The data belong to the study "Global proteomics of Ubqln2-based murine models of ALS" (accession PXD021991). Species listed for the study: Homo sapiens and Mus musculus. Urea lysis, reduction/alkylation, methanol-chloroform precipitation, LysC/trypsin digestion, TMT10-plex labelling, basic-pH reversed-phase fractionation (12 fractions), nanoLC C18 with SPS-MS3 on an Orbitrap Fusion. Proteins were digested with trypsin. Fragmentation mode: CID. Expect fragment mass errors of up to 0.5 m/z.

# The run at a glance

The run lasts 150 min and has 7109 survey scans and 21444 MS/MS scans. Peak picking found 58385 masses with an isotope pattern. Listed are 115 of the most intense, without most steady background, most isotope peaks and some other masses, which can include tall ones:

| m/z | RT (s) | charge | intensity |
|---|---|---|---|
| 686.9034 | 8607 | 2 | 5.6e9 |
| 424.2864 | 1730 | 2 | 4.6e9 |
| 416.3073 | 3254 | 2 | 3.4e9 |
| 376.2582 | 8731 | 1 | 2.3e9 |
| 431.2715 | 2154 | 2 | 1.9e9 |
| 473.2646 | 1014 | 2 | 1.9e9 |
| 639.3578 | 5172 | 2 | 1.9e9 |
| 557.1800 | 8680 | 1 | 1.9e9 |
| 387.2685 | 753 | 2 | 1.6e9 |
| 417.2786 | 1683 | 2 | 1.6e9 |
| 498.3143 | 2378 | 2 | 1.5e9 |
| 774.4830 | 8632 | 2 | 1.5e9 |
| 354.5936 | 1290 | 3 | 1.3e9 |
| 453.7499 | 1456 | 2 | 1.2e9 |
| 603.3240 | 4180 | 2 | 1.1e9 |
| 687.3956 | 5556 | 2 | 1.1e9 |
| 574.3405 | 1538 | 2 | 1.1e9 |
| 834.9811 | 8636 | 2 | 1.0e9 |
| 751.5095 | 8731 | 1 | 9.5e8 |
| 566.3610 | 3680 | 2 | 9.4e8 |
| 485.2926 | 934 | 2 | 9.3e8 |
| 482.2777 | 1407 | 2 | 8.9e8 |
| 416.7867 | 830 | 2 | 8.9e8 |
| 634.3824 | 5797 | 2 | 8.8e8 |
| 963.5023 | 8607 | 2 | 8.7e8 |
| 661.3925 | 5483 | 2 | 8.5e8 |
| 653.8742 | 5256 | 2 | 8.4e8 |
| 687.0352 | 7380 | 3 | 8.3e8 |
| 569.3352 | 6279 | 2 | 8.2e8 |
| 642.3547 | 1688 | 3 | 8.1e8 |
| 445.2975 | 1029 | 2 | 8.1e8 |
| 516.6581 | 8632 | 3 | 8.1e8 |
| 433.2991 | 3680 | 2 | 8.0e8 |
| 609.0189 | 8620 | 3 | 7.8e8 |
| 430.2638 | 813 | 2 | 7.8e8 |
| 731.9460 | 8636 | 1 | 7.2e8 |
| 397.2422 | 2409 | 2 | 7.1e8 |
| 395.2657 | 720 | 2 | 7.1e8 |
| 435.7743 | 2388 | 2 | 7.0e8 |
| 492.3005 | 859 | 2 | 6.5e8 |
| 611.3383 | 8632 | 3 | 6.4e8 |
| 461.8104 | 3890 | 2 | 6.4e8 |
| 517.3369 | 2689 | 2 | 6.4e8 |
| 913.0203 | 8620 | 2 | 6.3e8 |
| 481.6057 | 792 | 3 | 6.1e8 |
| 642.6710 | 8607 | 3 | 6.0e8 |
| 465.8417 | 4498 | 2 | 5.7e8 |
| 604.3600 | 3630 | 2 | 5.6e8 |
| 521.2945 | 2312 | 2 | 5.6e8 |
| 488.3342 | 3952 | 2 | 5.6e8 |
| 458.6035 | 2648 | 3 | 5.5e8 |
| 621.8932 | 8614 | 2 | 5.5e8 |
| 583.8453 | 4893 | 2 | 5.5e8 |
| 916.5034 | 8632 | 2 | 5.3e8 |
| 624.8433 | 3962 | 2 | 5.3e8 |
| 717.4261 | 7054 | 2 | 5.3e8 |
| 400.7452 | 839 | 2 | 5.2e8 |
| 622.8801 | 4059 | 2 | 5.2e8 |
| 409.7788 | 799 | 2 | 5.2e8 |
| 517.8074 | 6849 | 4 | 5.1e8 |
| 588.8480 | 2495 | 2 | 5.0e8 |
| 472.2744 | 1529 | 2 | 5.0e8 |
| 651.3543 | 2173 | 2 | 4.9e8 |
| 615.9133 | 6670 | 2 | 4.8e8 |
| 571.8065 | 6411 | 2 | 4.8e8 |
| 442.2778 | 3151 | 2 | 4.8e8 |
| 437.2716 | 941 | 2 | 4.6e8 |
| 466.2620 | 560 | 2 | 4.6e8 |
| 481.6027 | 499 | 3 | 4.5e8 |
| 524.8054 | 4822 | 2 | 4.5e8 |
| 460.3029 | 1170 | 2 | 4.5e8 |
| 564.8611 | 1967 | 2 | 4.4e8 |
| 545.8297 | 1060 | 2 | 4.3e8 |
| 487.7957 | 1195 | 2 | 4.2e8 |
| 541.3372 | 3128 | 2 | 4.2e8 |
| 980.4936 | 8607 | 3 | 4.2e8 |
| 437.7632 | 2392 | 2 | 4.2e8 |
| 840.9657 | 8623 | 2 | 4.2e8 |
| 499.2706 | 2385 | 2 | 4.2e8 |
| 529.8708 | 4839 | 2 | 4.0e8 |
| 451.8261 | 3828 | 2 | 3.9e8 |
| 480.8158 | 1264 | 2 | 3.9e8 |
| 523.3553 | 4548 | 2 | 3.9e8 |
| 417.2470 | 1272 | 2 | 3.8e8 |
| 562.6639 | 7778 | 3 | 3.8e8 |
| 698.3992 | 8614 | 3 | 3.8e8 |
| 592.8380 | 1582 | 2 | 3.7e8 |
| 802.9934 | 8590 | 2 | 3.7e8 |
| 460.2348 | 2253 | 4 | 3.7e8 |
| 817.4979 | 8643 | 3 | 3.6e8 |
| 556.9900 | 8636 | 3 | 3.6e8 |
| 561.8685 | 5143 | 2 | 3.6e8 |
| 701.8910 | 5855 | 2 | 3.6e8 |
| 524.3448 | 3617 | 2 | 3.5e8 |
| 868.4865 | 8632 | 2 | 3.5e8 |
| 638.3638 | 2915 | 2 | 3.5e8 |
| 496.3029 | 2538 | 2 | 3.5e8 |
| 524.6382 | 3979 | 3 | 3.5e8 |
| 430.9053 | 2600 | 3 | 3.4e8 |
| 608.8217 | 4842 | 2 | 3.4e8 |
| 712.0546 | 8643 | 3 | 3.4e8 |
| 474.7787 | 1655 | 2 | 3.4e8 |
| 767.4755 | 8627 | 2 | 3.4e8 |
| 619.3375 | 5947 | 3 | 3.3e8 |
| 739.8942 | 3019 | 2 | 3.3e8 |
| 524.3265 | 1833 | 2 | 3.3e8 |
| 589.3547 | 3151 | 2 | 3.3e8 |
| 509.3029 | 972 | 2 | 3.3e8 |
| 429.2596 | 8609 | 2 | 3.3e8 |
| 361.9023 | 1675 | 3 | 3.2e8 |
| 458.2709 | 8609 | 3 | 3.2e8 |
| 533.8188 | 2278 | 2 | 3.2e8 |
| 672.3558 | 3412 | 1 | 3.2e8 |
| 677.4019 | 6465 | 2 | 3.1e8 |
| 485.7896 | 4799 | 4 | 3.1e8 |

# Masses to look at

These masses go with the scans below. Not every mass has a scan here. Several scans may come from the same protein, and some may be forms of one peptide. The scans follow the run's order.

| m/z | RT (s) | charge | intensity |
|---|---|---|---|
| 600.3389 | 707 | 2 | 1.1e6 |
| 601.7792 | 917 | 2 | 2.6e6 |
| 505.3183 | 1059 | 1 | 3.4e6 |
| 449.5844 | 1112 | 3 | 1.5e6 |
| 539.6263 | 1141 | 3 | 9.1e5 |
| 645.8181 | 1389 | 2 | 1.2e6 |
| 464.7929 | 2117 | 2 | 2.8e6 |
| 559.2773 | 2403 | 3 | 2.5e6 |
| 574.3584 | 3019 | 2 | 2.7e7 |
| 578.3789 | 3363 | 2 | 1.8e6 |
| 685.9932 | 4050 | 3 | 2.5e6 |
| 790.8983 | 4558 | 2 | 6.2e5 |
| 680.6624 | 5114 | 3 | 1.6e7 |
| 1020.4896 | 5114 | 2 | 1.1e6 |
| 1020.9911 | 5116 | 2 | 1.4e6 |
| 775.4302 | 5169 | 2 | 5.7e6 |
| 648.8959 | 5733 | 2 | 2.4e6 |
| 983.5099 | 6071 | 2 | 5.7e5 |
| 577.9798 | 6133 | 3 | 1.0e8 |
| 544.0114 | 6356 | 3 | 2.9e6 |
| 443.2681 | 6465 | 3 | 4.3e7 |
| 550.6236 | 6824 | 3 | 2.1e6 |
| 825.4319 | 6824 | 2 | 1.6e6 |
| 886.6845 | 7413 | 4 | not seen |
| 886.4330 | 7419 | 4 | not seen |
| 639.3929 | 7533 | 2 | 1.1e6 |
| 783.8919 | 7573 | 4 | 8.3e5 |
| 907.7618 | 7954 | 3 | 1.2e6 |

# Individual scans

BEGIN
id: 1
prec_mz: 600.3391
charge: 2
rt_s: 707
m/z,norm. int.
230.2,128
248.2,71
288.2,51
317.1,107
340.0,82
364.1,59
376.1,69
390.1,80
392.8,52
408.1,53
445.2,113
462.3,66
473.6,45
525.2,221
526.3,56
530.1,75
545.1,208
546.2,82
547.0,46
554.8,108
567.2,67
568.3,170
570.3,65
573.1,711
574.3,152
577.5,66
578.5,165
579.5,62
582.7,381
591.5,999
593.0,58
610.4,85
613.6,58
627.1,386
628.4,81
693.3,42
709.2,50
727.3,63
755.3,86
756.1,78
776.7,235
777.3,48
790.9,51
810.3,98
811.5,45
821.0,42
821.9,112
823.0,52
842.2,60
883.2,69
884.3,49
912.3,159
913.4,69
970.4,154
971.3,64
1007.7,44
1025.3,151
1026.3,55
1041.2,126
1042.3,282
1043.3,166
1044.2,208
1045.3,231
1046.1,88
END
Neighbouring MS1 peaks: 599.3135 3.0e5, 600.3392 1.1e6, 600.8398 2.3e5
ID: (+229.16)-SQQPGGQLR (99%)
Source protein: WAS/WASL-interacting protein family member 3 (Wipf3, P0C7L0)
What each peak is: y2 288.2, b1 317.1, b2 445.2, y5 530.1, a3 545.1, b3 573.1, b3 13C 574.3, precursor-H2O++ 591.5, y6 627.1, b5-H2O 709.2, b5 727.3, y7 755.3, y8 883.2, b7 912.3, b7 13C 913.4, b8 1025.3, b8 13C 1026.3

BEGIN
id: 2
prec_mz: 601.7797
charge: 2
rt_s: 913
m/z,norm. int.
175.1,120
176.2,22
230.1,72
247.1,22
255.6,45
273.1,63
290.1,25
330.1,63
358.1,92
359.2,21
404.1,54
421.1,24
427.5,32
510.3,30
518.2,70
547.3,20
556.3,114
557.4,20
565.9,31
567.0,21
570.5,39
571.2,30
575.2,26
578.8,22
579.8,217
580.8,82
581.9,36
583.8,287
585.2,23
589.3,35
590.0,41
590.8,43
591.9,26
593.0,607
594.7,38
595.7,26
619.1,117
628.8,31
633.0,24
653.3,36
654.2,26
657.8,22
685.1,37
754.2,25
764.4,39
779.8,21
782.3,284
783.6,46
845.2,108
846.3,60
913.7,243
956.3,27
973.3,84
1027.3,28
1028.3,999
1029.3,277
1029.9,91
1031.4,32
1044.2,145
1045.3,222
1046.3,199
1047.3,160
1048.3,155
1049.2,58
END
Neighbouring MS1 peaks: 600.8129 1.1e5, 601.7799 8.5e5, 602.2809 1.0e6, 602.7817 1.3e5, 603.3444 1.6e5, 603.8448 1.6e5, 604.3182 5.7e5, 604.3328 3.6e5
ID: (+229.16)-QC(+57.02)TYMDR (99%)
Source protein: Phospholipase ABHD3 (Abhd3, Q91ZH7)
What each peak is: y1 175.1, y2 290.1, a1 330.1, b1 358.1, b1 13C 359.2, y3-NH3 404.1, y3 421.1, b2 518.2, precursor-H2O++ 593.0, b3 619.1, a4 754.2, b4-H2O 764.4, b4 782.3, y6 845.2, y6 13C 846.3, b6 1028.3, b6 13C 1029.3

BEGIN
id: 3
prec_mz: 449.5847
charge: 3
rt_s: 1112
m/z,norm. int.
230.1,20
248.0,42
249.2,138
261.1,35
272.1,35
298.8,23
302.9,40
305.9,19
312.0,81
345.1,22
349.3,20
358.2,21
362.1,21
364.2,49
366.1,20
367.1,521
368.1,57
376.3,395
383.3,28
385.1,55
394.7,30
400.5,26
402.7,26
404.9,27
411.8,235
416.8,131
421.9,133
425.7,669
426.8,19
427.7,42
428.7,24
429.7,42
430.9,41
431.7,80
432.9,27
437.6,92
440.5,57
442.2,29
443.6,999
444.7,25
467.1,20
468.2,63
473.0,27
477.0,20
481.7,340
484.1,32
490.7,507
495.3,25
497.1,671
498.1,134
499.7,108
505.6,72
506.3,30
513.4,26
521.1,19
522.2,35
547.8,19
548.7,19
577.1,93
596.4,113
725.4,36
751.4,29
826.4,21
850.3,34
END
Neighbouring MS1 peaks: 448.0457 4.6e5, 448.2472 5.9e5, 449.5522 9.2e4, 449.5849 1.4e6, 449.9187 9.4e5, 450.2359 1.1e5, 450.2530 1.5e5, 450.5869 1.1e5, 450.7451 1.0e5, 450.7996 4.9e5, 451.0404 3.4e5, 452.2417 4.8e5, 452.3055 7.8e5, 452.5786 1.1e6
ID: (+229.16)-HPGTEVPQPR (99%)
Source protein: Zinc finger FYVE domain-containing protein (Zfyve9, A2A8R0)
What each peak is: y4++ 249.2, y2 272.1, y5++ 298.8, b4++ 312.0, b1 367.1, b1 13C 368.1, b5++ 376.3, b6-H2O++ 416.8, b6++ 425.7, y8++ 442.2, precursor-H2O+++ 443.6, y9++ 490.7, y4 497.1, y4 13C 498.1, y5 596.4, y6 725.4, b5 751.4, y7 826.4, b6 850.3

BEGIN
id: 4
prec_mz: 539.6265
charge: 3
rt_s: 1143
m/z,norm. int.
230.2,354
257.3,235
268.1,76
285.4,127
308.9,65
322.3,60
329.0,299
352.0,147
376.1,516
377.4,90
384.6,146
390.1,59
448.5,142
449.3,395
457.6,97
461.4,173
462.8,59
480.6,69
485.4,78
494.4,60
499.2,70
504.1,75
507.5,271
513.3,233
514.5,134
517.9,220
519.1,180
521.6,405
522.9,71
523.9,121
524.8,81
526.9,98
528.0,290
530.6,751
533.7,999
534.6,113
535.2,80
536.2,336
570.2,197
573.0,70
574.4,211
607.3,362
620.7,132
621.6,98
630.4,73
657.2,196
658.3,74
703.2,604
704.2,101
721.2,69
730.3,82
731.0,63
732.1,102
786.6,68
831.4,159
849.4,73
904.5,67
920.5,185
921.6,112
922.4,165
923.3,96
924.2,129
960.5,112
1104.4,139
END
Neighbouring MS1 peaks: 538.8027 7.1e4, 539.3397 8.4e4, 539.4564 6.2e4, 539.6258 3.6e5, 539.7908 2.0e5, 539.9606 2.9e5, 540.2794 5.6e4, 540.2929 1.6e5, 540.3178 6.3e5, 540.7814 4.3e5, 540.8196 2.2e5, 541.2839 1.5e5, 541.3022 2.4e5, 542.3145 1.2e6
ID: (+229.16)-SGSIEQESGHK(+229.16) (99%)
Source protein: Isoform 6 of Regulating synaptic membrane exocytosis protein 1 (RIMS1, Q86UR5-6, Homo sapiens) (or a close relative)
What each peak is: b5++ 352.0, y1 376.1, y6++ 457.6, b7++ 480.6, y2 513.3, precursor-H2O+++ 533.7, y3 570.2, b4 574.4, y4 657.2, y4 13C 658.3, b5 703.2, b5 13C 704.2, y5 786.6, b6 831.4, b7 960.5, b9 1104.4

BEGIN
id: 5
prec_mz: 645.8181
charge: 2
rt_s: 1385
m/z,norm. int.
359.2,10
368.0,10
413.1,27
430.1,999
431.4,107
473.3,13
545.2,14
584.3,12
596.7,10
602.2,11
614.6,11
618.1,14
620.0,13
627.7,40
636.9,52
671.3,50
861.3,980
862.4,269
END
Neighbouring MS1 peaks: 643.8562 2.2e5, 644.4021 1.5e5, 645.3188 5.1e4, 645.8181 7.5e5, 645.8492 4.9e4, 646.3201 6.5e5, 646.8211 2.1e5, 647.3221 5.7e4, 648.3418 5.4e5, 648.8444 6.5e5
ID: (+229.16)-EWNSDPGTR (90%)
Source protein: Type II inositol 1,4,5-trisphosphate 5-phosphatase (Inpp5b, Q8K337)
What each peak is: b1 359.2, y4-NH3 413.1, y4 430.1, precursor-H2O++ 636.9, b5 861.3, b5 13C 862.4

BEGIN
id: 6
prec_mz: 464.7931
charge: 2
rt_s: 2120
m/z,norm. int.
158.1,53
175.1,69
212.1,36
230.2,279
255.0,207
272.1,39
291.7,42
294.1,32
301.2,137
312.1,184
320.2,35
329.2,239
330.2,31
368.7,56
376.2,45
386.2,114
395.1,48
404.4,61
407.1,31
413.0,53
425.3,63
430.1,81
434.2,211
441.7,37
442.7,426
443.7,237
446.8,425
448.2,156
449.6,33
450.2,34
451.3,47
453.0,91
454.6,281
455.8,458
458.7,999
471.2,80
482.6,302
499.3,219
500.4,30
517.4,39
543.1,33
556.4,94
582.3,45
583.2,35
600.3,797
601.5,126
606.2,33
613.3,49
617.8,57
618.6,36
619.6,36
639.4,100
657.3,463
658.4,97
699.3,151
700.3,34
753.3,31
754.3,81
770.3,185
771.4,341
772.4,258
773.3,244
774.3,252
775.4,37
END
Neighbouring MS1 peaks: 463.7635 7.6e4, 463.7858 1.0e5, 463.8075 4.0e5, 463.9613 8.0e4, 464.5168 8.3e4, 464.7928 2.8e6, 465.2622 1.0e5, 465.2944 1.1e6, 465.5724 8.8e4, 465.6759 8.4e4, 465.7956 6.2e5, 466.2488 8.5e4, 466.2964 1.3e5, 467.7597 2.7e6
ID: (+229.16)-VGLTGPR (95%)
Source protein: Autophagy-related protein 2 homolog A (Atg2a, Q6P4T0)
What each peak is: y1-NH3 158.1, y1 175.1, y2-NH3 255.0, y2 272.1, a1 301.2, y3-NH3 312.1, b1 or y3 329.2, b2 386.2, y4 430.1, precursor-H2O++ 455.8, a3 471.2, b3 499.3, b3 13C 500.4, y6 600.3, b5-H2O 639.4, b5 657.3, b5 13C 658.4, b6 754.3

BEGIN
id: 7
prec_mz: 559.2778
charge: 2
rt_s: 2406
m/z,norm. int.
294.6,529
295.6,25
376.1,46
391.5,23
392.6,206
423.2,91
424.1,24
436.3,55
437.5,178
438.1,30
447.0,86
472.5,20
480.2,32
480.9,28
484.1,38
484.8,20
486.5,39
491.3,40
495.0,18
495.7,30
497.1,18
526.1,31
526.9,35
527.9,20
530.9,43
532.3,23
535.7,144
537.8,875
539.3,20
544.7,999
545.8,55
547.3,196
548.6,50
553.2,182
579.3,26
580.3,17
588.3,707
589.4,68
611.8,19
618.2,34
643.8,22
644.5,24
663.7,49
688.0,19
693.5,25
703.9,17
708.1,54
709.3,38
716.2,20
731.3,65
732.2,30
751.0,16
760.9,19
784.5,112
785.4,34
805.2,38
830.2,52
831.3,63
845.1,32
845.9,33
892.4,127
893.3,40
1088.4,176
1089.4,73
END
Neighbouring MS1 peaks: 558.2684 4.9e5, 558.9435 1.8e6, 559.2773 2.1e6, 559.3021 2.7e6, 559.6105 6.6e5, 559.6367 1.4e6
ID: no peptide assigned

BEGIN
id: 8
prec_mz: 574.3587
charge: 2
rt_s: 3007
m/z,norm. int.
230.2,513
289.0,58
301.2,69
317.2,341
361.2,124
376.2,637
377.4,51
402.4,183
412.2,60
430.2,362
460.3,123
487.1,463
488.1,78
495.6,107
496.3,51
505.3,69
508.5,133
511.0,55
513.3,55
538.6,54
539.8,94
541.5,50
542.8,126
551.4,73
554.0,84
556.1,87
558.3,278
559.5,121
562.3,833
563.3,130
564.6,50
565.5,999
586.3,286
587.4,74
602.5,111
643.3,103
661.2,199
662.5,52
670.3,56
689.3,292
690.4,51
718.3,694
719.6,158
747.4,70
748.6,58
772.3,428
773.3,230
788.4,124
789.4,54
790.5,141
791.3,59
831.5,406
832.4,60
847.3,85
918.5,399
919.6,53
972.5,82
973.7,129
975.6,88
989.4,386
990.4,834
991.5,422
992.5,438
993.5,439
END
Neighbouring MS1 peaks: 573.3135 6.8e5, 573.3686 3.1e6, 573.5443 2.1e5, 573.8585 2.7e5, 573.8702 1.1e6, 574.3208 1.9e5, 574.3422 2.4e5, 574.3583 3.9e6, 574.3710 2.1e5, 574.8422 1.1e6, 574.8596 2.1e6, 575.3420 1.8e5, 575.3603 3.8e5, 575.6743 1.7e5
ID: (+229.16)-SLGVGEK(+229.16) (85%)
Source protein: 182 kDa tankyrase-1-binding protein (Tnks1bp1, P58871)
What each peak is: a1 289.0, b1 317.2, y1 376.2, y1 13C 377.4, a2 402.4, b2-H2O 412.2, b2 430.2, y2 505.3, a4 558.3, y3 562.3, y3 13C 563.3, precursor-H2O++ 565.5, b4 586.3, b4 13C 587.4, b5 643.3, y5 718.3, b6 772.3, b6 13C 773.3, y6 831.5, y6 13C 832.4

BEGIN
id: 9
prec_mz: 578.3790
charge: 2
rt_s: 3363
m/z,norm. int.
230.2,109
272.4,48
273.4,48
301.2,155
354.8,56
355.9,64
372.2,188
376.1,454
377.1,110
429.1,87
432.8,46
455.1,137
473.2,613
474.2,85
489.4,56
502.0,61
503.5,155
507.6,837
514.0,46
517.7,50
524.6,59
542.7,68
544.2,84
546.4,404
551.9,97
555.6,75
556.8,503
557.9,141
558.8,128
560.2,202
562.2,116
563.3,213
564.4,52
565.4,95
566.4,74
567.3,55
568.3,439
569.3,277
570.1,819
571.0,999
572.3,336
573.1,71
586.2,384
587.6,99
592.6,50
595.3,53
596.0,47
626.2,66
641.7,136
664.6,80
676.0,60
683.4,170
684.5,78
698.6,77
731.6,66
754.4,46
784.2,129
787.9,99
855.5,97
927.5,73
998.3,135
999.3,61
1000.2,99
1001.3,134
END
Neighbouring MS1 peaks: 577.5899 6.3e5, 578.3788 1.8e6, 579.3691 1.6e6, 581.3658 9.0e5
ID: (+229.16)-AATLPPK(+229.16) (95%)
Source protein: Semaphorin-4D (Sema4d, O09126)
What each peak is: b1 301.2, b2 372.2, y1 376.1, y1 13C 377.1, b3-H2O or y2-H2O 455.1, y2 or b3 473.2, b4-H2O 568.3, y3 570.1, b4 586.2, y4 or b5 683.4, y5 784.2, y6 855.5

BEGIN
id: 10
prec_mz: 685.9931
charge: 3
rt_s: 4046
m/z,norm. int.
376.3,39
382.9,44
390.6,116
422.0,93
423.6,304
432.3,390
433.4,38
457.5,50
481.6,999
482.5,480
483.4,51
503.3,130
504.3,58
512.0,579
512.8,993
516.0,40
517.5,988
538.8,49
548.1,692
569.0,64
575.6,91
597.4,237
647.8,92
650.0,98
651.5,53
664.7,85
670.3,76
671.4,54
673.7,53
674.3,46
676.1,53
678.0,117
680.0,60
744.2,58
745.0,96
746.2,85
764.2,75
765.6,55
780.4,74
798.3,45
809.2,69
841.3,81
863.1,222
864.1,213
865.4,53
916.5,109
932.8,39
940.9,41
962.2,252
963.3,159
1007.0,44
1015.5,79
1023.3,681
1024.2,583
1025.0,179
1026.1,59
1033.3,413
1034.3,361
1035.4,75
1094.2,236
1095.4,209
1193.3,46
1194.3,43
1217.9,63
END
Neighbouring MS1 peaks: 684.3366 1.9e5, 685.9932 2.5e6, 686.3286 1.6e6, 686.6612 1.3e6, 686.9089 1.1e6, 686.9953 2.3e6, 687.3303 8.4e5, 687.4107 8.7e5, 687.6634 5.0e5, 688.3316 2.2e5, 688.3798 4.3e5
ID: (+229.16)-C(+57.02)IC(+57.02)TVVAPQQTM(+15.99)C(+57.02)SR (99%)
Source protein: Noelin (Olfm1, O88998)
What each peak is: y3 422.0, b6++ 481.6, y8-H2O++ or b2 503.3, y8++ 512.0, b7++ 517.5, y9++ 548.1, y4 569.0, y10++ 597.4, y5 670.3, precursor-H2O+++ 680.0, b11++ 744.2, b4-H2O 746.2, b4 764.2, y6 798.3, b5 863.1, b6 962.2, b6 13C 963.3, y8 1023.3, b7 1033.3, y9 1094.2, y10 1193.3, y10 13C 1194.3

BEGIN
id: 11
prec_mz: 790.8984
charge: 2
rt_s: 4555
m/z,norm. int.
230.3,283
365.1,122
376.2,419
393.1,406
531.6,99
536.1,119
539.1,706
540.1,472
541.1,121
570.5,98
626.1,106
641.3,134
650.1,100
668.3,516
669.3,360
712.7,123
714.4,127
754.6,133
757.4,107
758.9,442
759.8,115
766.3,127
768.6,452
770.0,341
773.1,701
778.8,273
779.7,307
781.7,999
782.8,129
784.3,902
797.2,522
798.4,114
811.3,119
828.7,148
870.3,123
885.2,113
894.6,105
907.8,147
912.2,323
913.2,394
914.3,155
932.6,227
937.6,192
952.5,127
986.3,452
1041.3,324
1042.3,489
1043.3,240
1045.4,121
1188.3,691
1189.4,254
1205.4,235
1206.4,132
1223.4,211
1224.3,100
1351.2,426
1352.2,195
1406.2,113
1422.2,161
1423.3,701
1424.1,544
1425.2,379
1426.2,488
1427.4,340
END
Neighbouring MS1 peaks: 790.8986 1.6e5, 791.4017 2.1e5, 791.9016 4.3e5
ID: (+229.16)-YFQ(+0.98)DEEYK(+229.16) (99%)
Source protein: Synaptic vesicle glycoprotein 2B (Sv2b, Q8BG39)
What each peak is: a1 365.1, y1 376.2, b1 393.1, y2 539.1, a3 641.3, y3 668.3, b4-H2O 766.3, precursor-H2O++ 781.7, b4 784.3, y4 797.2, y4 13C 798.4, y5 912.2, b5 913.2, b5 13C 914.3, y6 1041.3, b6 1042.3, b6 13C 1043.3, y7 1188.3, y7 13C 1189.4, b7 1205.4, b7 13C 1206.4

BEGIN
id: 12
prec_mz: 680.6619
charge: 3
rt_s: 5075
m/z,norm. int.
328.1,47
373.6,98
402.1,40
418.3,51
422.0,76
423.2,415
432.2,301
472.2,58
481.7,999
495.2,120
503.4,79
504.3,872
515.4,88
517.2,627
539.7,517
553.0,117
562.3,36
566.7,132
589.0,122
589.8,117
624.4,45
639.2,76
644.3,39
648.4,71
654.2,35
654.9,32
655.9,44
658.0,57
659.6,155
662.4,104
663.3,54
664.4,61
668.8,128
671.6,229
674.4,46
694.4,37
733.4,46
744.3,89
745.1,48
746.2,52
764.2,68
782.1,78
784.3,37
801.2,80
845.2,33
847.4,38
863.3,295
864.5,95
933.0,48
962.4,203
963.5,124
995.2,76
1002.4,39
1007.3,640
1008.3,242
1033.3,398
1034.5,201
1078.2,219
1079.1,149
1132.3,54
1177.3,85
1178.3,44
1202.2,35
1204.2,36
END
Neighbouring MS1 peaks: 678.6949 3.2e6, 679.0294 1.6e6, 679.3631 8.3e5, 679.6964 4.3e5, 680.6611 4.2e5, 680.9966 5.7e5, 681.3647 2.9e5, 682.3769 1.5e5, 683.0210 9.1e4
Compared with scan 10, the neutral mass is about 15.99 Da lighter. Shared peaks include that scan's b5, b6, b6++, b7, b7++, b11++ and y3. Shifted by that mass, divided by the ion's charge: that scan's y4 to 553.0, y5 to 654.2, y6 to 782.1, y8 to 1007.3, y8++ to 504.3.
ID: (+229.16)-C(+57.02)IC(+57.02)TVVAPQQTMC(+57.02)SR (99%)
Source protein: Noelin (Olfm1, O88998)
What each peak is: y3 422.0, b5++ 432.2, b6++ 481.7, y8-H2O++ 495.2, y8++ 504.3, b7++ 517.2, y9++ 539.7, y4 553.0, y10++ 589.0, y5 654.2, b11++ 744.3, b4-H2O 746.2, y6 782.1, b12-H2O++ or b12-NH3++ 801.2, b5-H2O 845.2, b5 863.3, b5 13C 864.5, b6 962.4, b6 13C 963.5, y8 1007.3, y8 13C 1008.3, b7 1033.3, b7 13C 1034.5, y9 1078.2, y9 13C 1079.1, y10 1177.3, y10 13C 1178.3

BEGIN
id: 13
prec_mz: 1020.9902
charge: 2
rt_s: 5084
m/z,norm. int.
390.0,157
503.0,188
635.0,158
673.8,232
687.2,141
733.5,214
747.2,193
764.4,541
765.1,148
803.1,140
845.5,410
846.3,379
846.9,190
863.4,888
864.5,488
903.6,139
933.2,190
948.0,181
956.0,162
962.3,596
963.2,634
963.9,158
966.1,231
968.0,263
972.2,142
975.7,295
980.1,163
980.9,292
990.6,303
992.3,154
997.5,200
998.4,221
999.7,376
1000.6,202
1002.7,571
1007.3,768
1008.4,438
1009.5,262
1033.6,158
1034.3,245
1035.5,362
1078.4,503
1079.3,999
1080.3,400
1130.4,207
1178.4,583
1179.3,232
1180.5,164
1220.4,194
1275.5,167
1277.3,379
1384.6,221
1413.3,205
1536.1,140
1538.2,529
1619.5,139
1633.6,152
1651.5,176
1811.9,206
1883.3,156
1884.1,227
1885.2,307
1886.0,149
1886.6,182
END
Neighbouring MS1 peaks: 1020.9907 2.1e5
ID: (+229.16)-C(+57.02)IC(+57.02)TVVAPQQTMC(+57.02)SR selected as M+1 (80%); (+229.16)-C(+57.02)IC(+57.02)TVVAPQ(+0.98)QTMC(+57.02)SR (15%); (+229.16)-C(+57.02)IC(+57.02)TVVAPQQ(+0.98)TMC(+57.02)SR (5%)
Deamidation and a 13C precursor both add about 1 Da.
Source protein: Noelin (Olfm1, O88998)
What each peak is (best match): b1 390.0, b4 764.4, b5 863.4, b5 13C 864.5, b6 962.3, y8 1007.3, y8 13C 1008.4, b7 1033.6, y9 1078.4, b8 1130.4, y14-NH3 1633.6

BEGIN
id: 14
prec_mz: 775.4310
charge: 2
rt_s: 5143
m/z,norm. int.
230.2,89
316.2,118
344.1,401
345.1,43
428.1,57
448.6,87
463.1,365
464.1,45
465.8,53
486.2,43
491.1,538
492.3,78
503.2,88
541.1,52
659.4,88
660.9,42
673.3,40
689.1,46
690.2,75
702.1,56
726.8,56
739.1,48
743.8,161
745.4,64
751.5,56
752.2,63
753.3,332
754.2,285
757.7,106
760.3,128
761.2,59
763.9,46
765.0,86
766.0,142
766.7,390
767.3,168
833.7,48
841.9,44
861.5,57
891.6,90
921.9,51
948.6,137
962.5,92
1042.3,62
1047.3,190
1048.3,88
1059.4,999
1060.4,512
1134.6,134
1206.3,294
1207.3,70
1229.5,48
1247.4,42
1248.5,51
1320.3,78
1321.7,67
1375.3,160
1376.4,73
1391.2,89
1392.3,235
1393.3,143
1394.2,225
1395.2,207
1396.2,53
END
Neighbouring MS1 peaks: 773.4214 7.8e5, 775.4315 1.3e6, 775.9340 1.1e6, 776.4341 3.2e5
ID: (+229.16)-NFPTTTGVSLQR (99%)
Source protein: Rho GTPase-activating protein 21 (Arhgap21, Q6DFV3)
What each peak is: a1 316.2, b1 344.1, a2 463.1, y4-NH3 486.2, b2 491.1, b2 13C 492.3, y4 503.2, y6 659.4, b4 689.1, y7 760.3, y7 13C 761.2, precursor-H2O++ 766.7, precursor-NH3++ 767.3, y8 861.5, b6 891.6, b7 948.6, y9 962.5, y10-NH3 1042.3, b8 1047.3, b8 13C 1048.3, y10 1059.4, y10 13C 1060.4, b9 1134.6, y11 1206.3, y11 13C 1207.3, b10-H2O 1229.5, b10 1247.4

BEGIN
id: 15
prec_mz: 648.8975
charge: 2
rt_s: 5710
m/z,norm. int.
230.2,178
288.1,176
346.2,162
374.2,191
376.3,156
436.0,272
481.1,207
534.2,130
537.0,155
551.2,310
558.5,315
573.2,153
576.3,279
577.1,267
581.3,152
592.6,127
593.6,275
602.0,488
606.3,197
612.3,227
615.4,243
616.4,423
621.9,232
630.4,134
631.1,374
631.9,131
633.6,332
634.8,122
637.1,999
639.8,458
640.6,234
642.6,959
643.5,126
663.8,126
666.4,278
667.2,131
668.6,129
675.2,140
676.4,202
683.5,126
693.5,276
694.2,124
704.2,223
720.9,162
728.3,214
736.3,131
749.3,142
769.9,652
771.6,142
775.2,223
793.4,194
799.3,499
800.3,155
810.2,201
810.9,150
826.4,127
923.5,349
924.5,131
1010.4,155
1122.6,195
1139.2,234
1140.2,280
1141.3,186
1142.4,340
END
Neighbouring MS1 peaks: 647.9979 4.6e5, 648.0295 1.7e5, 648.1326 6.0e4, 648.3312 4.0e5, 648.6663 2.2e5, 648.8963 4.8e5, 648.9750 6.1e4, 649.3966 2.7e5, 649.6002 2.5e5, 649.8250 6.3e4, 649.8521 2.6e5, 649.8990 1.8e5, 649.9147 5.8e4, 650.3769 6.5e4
ID: (+229.16)-GSPSGLAPILR (99%)
Source protein: Anion exchange protein 3 (Slc4a3, P16283)
What each peak is: y2 288.1, a2 346.2, b2 374.2, b4 558.5, b5 615.4, precursor-H2O++ 639.8, b6 728.3, b7 799.3, b7 13C 800.3, y8 826.4, y9 923.5, y9 13C 924.5, b10 1122.6

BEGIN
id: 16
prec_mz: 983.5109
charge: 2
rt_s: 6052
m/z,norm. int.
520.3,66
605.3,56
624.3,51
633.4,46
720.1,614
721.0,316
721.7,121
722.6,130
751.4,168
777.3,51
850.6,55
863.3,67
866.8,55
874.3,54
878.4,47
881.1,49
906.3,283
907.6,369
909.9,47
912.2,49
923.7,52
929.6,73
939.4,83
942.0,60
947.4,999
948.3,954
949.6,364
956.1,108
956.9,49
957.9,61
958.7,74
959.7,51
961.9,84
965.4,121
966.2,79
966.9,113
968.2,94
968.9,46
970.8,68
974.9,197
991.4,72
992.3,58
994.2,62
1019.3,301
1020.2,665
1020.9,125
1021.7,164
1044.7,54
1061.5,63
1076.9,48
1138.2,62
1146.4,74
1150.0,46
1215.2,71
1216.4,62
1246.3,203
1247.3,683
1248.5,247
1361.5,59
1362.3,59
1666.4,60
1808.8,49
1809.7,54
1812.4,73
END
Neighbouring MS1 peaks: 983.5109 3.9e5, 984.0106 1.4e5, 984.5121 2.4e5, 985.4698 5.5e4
ID: (+229.16)-AC(+57.02)GSDWIPVGSSGSK(+229.16) (99%)
Source protein: Neurochondrin (Ncdn, Q9Z0E0)
What each peak is: y3 520.3, b4 605.3, b5 720.1, b5 13C 721.0, y6 751.4, a6 878.4, b6 906.3, y8 947.4, a7 991.4, b7 1019.3, y10 1246.3

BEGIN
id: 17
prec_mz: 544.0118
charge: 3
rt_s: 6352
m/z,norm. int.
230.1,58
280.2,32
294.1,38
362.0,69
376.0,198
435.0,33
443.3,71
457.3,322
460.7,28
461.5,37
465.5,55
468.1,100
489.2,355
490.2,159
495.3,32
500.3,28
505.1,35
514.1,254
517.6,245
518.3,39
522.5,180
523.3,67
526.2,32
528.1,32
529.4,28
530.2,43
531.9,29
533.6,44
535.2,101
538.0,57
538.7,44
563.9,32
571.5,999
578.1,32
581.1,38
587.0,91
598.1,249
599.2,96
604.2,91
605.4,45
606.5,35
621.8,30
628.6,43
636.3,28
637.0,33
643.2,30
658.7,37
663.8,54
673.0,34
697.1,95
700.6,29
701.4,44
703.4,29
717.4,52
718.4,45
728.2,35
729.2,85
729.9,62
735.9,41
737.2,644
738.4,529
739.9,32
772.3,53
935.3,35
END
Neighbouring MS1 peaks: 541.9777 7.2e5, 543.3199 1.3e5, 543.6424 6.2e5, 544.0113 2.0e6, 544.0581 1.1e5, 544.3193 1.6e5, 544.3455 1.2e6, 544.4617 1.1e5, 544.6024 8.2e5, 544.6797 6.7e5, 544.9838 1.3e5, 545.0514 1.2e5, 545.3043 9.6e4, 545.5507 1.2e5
ID: (+229.16)-K(+229.16)YYLDLK(+229.16) (95%)
Source protein: Transcriptional regulator protein Pur-beta (Purb, O35295) (or a close relative)
What each peak is: y1 376.0, b3++ 457.3, y2 489.2, y2 13C 490.2, b4++ 514.1, y6++ 522.5, b5++ 571.5, y3 604.2, y3 13C 605.4, y4 717.4

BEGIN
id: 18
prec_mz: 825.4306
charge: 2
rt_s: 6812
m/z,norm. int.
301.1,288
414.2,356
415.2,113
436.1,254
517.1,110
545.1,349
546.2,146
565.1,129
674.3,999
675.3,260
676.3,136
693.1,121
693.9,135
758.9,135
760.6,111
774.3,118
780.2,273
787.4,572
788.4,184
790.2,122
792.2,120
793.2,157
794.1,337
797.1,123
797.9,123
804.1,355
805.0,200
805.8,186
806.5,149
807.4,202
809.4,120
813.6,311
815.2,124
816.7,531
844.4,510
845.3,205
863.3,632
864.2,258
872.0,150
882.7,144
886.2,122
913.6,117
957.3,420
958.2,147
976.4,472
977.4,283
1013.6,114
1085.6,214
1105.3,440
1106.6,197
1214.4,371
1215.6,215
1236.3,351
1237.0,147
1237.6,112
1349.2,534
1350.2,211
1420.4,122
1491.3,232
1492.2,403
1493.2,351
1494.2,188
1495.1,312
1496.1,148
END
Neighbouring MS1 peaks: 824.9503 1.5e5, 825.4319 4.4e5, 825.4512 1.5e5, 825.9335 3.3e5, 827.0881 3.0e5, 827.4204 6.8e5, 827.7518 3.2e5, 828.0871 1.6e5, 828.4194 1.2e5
ID: (+229.16)-ALMELGIQEC(+57.02)TR (99%)
Source protein: Neurochondrin (Ncdn, Q9Z0E0)
What each peak is: b1 301.1, b2 414.2, b2 13C 415.2, y3 436.1, a3 517.1, b3 545.1, b3 13C 546.2, y4 565.1, b4 674.3, b4 13C 675.3, y5 693.1, b5 787.4, b5 13C 788.4, y6 806.5, precursor-H2O++ 816.7, b6 844.4, b6 13C 845.3, y7 863.3, y7 13C 864.2, b7 957.3, b7 13C 958.2, y8 976.4, y8 13C 977.4, b8 1085.6, y9 1105.3, b9 1214.4, b9 13C 1215.6, y10 1236.3, y11 1349.2, y11 13C 1350.2

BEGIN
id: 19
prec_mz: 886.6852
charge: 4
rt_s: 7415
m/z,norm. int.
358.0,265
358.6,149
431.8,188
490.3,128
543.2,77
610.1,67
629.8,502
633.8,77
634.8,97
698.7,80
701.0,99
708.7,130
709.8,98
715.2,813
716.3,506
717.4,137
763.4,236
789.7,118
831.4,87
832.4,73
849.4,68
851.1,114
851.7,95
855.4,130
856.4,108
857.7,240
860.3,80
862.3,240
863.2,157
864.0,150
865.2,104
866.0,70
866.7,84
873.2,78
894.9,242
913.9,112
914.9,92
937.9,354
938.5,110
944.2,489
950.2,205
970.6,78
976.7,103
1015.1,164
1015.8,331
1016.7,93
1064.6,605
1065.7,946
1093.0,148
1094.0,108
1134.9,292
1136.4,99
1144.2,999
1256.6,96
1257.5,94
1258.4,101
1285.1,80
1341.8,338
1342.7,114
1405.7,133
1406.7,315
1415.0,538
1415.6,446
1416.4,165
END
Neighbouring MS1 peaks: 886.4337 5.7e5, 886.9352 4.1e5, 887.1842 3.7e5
ID: (+229.16)-GELEHSQQEEDGEEAMVGTPQGLFPQGGK(+229.16) selected as M+1 (80%); (+229.16)-GELEHSQQEEDGEEAMVGTPQ(+0.98)GLFPQGGK(+229.16) (5%)
Deamidation and a 13C precursor both add about 1 Da.
Source protein: Chromogranin-A (Chga, P26339)
What each peak is (best match): y5++ or y1-H2O 358.0, y6++ 431.8, y3 490.3, b10++ 698.7, y5 715.2, b13++ 849.4, y6 862.3, y6 13C 863.2, b14++ 913.9, b16++ 1015.1, b17++ 1064.6, b18++ 1093.0, b24-H2O++ 1405.7, b24++ 1415.0, y12 1415.6

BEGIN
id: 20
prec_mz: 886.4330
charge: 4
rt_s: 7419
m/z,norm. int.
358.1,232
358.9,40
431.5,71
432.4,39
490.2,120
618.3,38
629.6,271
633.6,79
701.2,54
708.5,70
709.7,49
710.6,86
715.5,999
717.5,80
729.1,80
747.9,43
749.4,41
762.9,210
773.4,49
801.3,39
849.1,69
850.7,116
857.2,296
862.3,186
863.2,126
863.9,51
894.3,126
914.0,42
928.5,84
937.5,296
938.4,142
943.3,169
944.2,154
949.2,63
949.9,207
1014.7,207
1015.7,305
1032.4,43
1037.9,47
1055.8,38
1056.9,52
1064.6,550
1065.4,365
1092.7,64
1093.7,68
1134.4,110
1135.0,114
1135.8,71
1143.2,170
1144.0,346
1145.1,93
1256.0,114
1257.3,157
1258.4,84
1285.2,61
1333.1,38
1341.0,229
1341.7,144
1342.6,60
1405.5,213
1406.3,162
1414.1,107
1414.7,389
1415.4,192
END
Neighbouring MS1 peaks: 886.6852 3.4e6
ID: (+229.16)-GELEHSQQEEDGEEAMVGTPQGLFPQGGK(+229.16) (90%)
Source protein: Chromogranin-A (Chga, P26339)
What each peak is: y5++ or y1-H2O 358.1, y6++ 431.5, y3 490.2, y4 618.3, y5 715.5, b13++ 849.1, y6 862.3, y6 13C 863.2, b14++ 914.0, b15++ 949.9, b16++ 1014.7, y8 1032.4, b17++ 1064.6, b18++ 1092.7, b19-H2O++ 1134.4, b19++ 1144.0, b21++ 1256.0, y10 1257.3, y10 13C 1258.4, b23++ 1341.0, b24-H2O++ 1405.5, b24++ 1414.7, y12 1415.4

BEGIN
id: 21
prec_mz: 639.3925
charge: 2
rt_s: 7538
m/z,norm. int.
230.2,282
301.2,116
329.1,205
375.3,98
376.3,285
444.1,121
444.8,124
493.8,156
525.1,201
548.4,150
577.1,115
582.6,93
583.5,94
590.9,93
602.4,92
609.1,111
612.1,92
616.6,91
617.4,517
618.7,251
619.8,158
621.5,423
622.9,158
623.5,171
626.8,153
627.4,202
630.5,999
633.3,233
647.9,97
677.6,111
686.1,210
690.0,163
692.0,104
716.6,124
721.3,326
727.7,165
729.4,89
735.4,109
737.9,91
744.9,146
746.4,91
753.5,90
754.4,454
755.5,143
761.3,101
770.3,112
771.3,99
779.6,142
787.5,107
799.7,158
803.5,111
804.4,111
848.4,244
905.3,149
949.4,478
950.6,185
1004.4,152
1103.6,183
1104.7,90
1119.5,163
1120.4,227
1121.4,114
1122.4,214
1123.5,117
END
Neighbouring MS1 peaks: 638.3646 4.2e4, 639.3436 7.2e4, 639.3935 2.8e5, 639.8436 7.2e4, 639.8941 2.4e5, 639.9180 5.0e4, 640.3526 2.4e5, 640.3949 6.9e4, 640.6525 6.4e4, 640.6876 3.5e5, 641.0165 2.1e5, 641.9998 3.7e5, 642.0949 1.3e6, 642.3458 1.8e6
ID: (+229.16)-VTFLNTVVR (99%)
Source protein: Autophagy-related protein 2 homolog A (Atg2a, Q6P4T0)
What each peak is: a1 301.2, b1 329.1, precursor-H2O++ 630.5, b5 804.4, y7 848.4, b6 905.3, y8 949.4, y8 13C 950.6, b7 1004.4, b8 1103.6, b8 13C 1104.7

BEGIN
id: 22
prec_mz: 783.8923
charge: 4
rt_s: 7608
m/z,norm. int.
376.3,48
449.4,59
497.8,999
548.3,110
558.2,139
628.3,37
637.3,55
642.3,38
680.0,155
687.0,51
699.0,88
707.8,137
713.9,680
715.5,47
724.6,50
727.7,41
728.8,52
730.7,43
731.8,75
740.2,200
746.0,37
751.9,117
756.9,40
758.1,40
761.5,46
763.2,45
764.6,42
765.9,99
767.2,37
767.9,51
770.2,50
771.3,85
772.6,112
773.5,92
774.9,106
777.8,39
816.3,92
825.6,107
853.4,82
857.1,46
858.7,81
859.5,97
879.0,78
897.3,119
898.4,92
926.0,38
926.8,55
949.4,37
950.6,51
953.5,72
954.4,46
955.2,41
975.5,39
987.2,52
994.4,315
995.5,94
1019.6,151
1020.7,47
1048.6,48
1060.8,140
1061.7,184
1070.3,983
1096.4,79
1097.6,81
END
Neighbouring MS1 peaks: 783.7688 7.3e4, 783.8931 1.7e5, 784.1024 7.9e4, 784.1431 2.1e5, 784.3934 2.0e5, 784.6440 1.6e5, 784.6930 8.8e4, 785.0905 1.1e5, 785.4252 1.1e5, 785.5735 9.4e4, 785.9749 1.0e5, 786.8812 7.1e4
ID: (+229.16)-DFHGELALHSLAESDGETPPIEGPGATR (90%)
Source protein: Microtubule-associated serine/threonine-protein kinase 1 (Mast1, Q9R1L5)
What each peak is: y10++ 497.8, y11++ 548.3, y6 558.2, b17+++ 680.0, y14++ 699.0, b18+++ 713.9, b13++ 825.6, y9 897.3, y10 994.4, y10 13C 995.5, b17++ 1019.6, b18++ 1070.3

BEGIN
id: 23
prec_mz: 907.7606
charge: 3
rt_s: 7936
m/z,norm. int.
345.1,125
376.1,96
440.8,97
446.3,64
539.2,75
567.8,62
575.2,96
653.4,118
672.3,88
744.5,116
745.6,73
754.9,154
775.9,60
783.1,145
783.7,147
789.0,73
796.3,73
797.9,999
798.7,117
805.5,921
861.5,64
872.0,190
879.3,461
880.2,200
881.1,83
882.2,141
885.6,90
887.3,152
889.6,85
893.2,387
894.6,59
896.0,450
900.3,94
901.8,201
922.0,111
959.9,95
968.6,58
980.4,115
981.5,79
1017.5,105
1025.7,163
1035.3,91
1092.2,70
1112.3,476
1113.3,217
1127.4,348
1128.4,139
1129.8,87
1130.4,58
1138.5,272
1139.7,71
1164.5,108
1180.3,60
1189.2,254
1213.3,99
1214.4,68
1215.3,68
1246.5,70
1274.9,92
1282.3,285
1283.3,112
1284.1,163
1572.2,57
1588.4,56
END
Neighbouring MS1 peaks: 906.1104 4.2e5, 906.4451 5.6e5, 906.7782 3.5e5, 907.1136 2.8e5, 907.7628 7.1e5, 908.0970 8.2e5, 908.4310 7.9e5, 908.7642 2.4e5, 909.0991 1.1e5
ID: (+229.16)-DTPENNPDTPFDFTPENYK(+229.16), carrying a sodium ion in place of a proton (+21.982 Da) at an undetermined site (90%)
Source protein: NADH dehydrogenase [ubiquinone] flavoprotein 2, mitochondrial (Ndufv2, Q9D6J6)
What each peak is: b1 345.1, y1 376.1, b2 446.3, y2 539.2, b4 672.3, y10++ 754.9, y11-H2O++ 796.3, b12++ 797.9, y11++ 805.5, y5 879.3, y5 13C 880.2, b6 900.3, precursor-H2O+++ 901.8, b14++ 922.0, y14++ 968.6, y6 980.4, y6 13C 981.5, y15++ or b16-H2O++ 1025.7, b16++ 1035.3, b8 1112.3, b8 13C 1113.3, y7 1127.4, y7 13C 1128.4, y17++ 1138.5, b18-H2O++ 1164.5, y18++ 1189.2, b9 1213.3, b9 13C 1214.4, y8-H2O 1246.5

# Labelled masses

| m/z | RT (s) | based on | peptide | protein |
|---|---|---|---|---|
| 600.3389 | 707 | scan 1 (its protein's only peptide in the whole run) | (+229.16)-SQQPGGQLR | Wipf3 (rests on one peptide) |
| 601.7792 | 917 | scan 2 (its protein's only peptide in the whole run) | (+229.16)-QC(+57.02)TYMDR | Abhd3 (rests on one peptide) |
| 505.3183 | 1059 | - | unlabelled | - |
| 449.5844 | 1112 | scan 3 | (+229.16)-HPGTEVPQPR | Zfyve9 |
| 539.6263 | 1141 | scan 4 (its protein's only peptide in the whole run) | (+229.16)-SGSIEQESGHK(+229.16) | RIMS1 (or a close relative) (rests on one peptide) |
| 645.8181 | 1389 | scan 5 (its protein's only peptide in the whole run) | (+229.16)-EWNSDPGTR | Inpp5b (rests on one peptide) |
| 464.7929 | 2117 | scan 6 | (+229.16)-VGLTGPR | Atg2a |
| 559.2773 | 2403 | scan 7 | unlabelled | - |
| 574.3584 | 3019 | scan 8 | (+229.16)-SLGVGEK(+229.16) | Tnks1bp1 |
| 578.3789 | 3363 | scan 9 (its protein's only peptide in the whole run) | (+229.16)-AATLPPK(+229.16) | Sema4d (rests on one peptide) |
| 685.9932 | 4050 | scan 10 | (+229.16)-C(+57.02)IC(+57.02)TVVAPQQTM(+15.99)C(+57.02)SR | Olfm1 |
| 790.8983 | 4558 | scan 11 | (+229.16)-YFQ(+0.98)DEEYK(+229.16) | Sv2b |
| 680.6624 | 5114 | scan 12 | (+229.16)-C(+57.02)IC(+57.02)TVVAPQQTMC(+57.02)SR | Olfm1 |
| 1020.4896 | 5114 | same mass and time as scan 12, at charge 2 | (+229.16)-C(+57.02)IC(+57.02)TVVAPQQTMC(+57.02)SR | Olfm1 |
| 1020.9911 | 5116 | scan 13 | (+229.16)-C(+57.02)IC(+57.02)TVVAPQQTMC(+57.02)SR selected as M+1 (uncertain) | Olfm1 |
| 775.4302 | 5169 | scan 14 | (+229.16)-NFPTTTGVSLQR | Arhgap21 |
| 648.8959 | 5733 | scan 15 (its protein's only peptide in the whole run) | (+229.16)-GSPSGLAPILR | Slc4a3 (rests on one peptide) |
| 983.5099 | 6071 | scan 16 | (+229.16)-AC(+57.02)GSDWIPVGSSGSK(+229.16) | Ncdn |
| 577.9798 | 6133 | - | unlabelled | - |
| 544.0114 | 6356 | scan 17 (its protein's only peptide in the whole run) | (+229.16)-K(+229.16)YYLDLK(+229.16) | Purb (or a close relative) (rests on one peptide) |
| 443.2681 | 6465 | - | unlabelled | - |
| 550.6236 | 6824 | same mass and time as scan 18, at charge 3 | (+229.16)-ALMELGIQEC(+57.02)TR | Ncdn |
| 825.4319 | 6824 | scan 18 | (+229.16)-ALMELGIQEC(+57.02)TR | Ncdn |
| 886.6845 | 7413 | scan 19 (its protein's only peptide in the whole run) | (+229.16)-GELEHSQQEEDGEEAMVGTPQGLFPQGGK(+229.16) selected as M+1 (uncertain) | Chga (rests on one peptide) |
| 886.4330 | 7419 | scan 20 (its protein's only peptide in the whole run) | (+229.16)-GELEHSQQEEDGEEAMVGTPQGLFPQGGK(+229.16) | Chga (rests on one peptide) |
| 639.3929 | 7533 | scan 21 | (+229.16)-VTFLNTVVR | Atg2a |
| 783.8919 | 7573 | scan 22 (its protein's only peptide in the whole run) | (+229.16)-DFHGELALHSLAESDGETPPIEGPGATR | Mast1 (rests on one peptide) |
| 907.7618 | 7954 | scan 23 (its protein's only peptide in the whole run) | (+229.16)-DTPENNPDTPFDFTPENYK(+229.16), carrying a sodium ion in place of a proton (+21.982 Da) at an undetermined site | Ndufv2 (rests on one peptide) |

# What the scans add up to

- Scans 6 and 21: 2 peptides of Autophagy-related protein 2 homolog A (Atg2a, Q6P4T0). These scans cover residues 169-177 and 1425-1431 of its 1914 residues.
- Scans 16 and 18: 2 peptides of Neurochondrin (Ncdn, Q9Z0E0). These scans cover residues 291-305 and 339-350 of its 729 residues.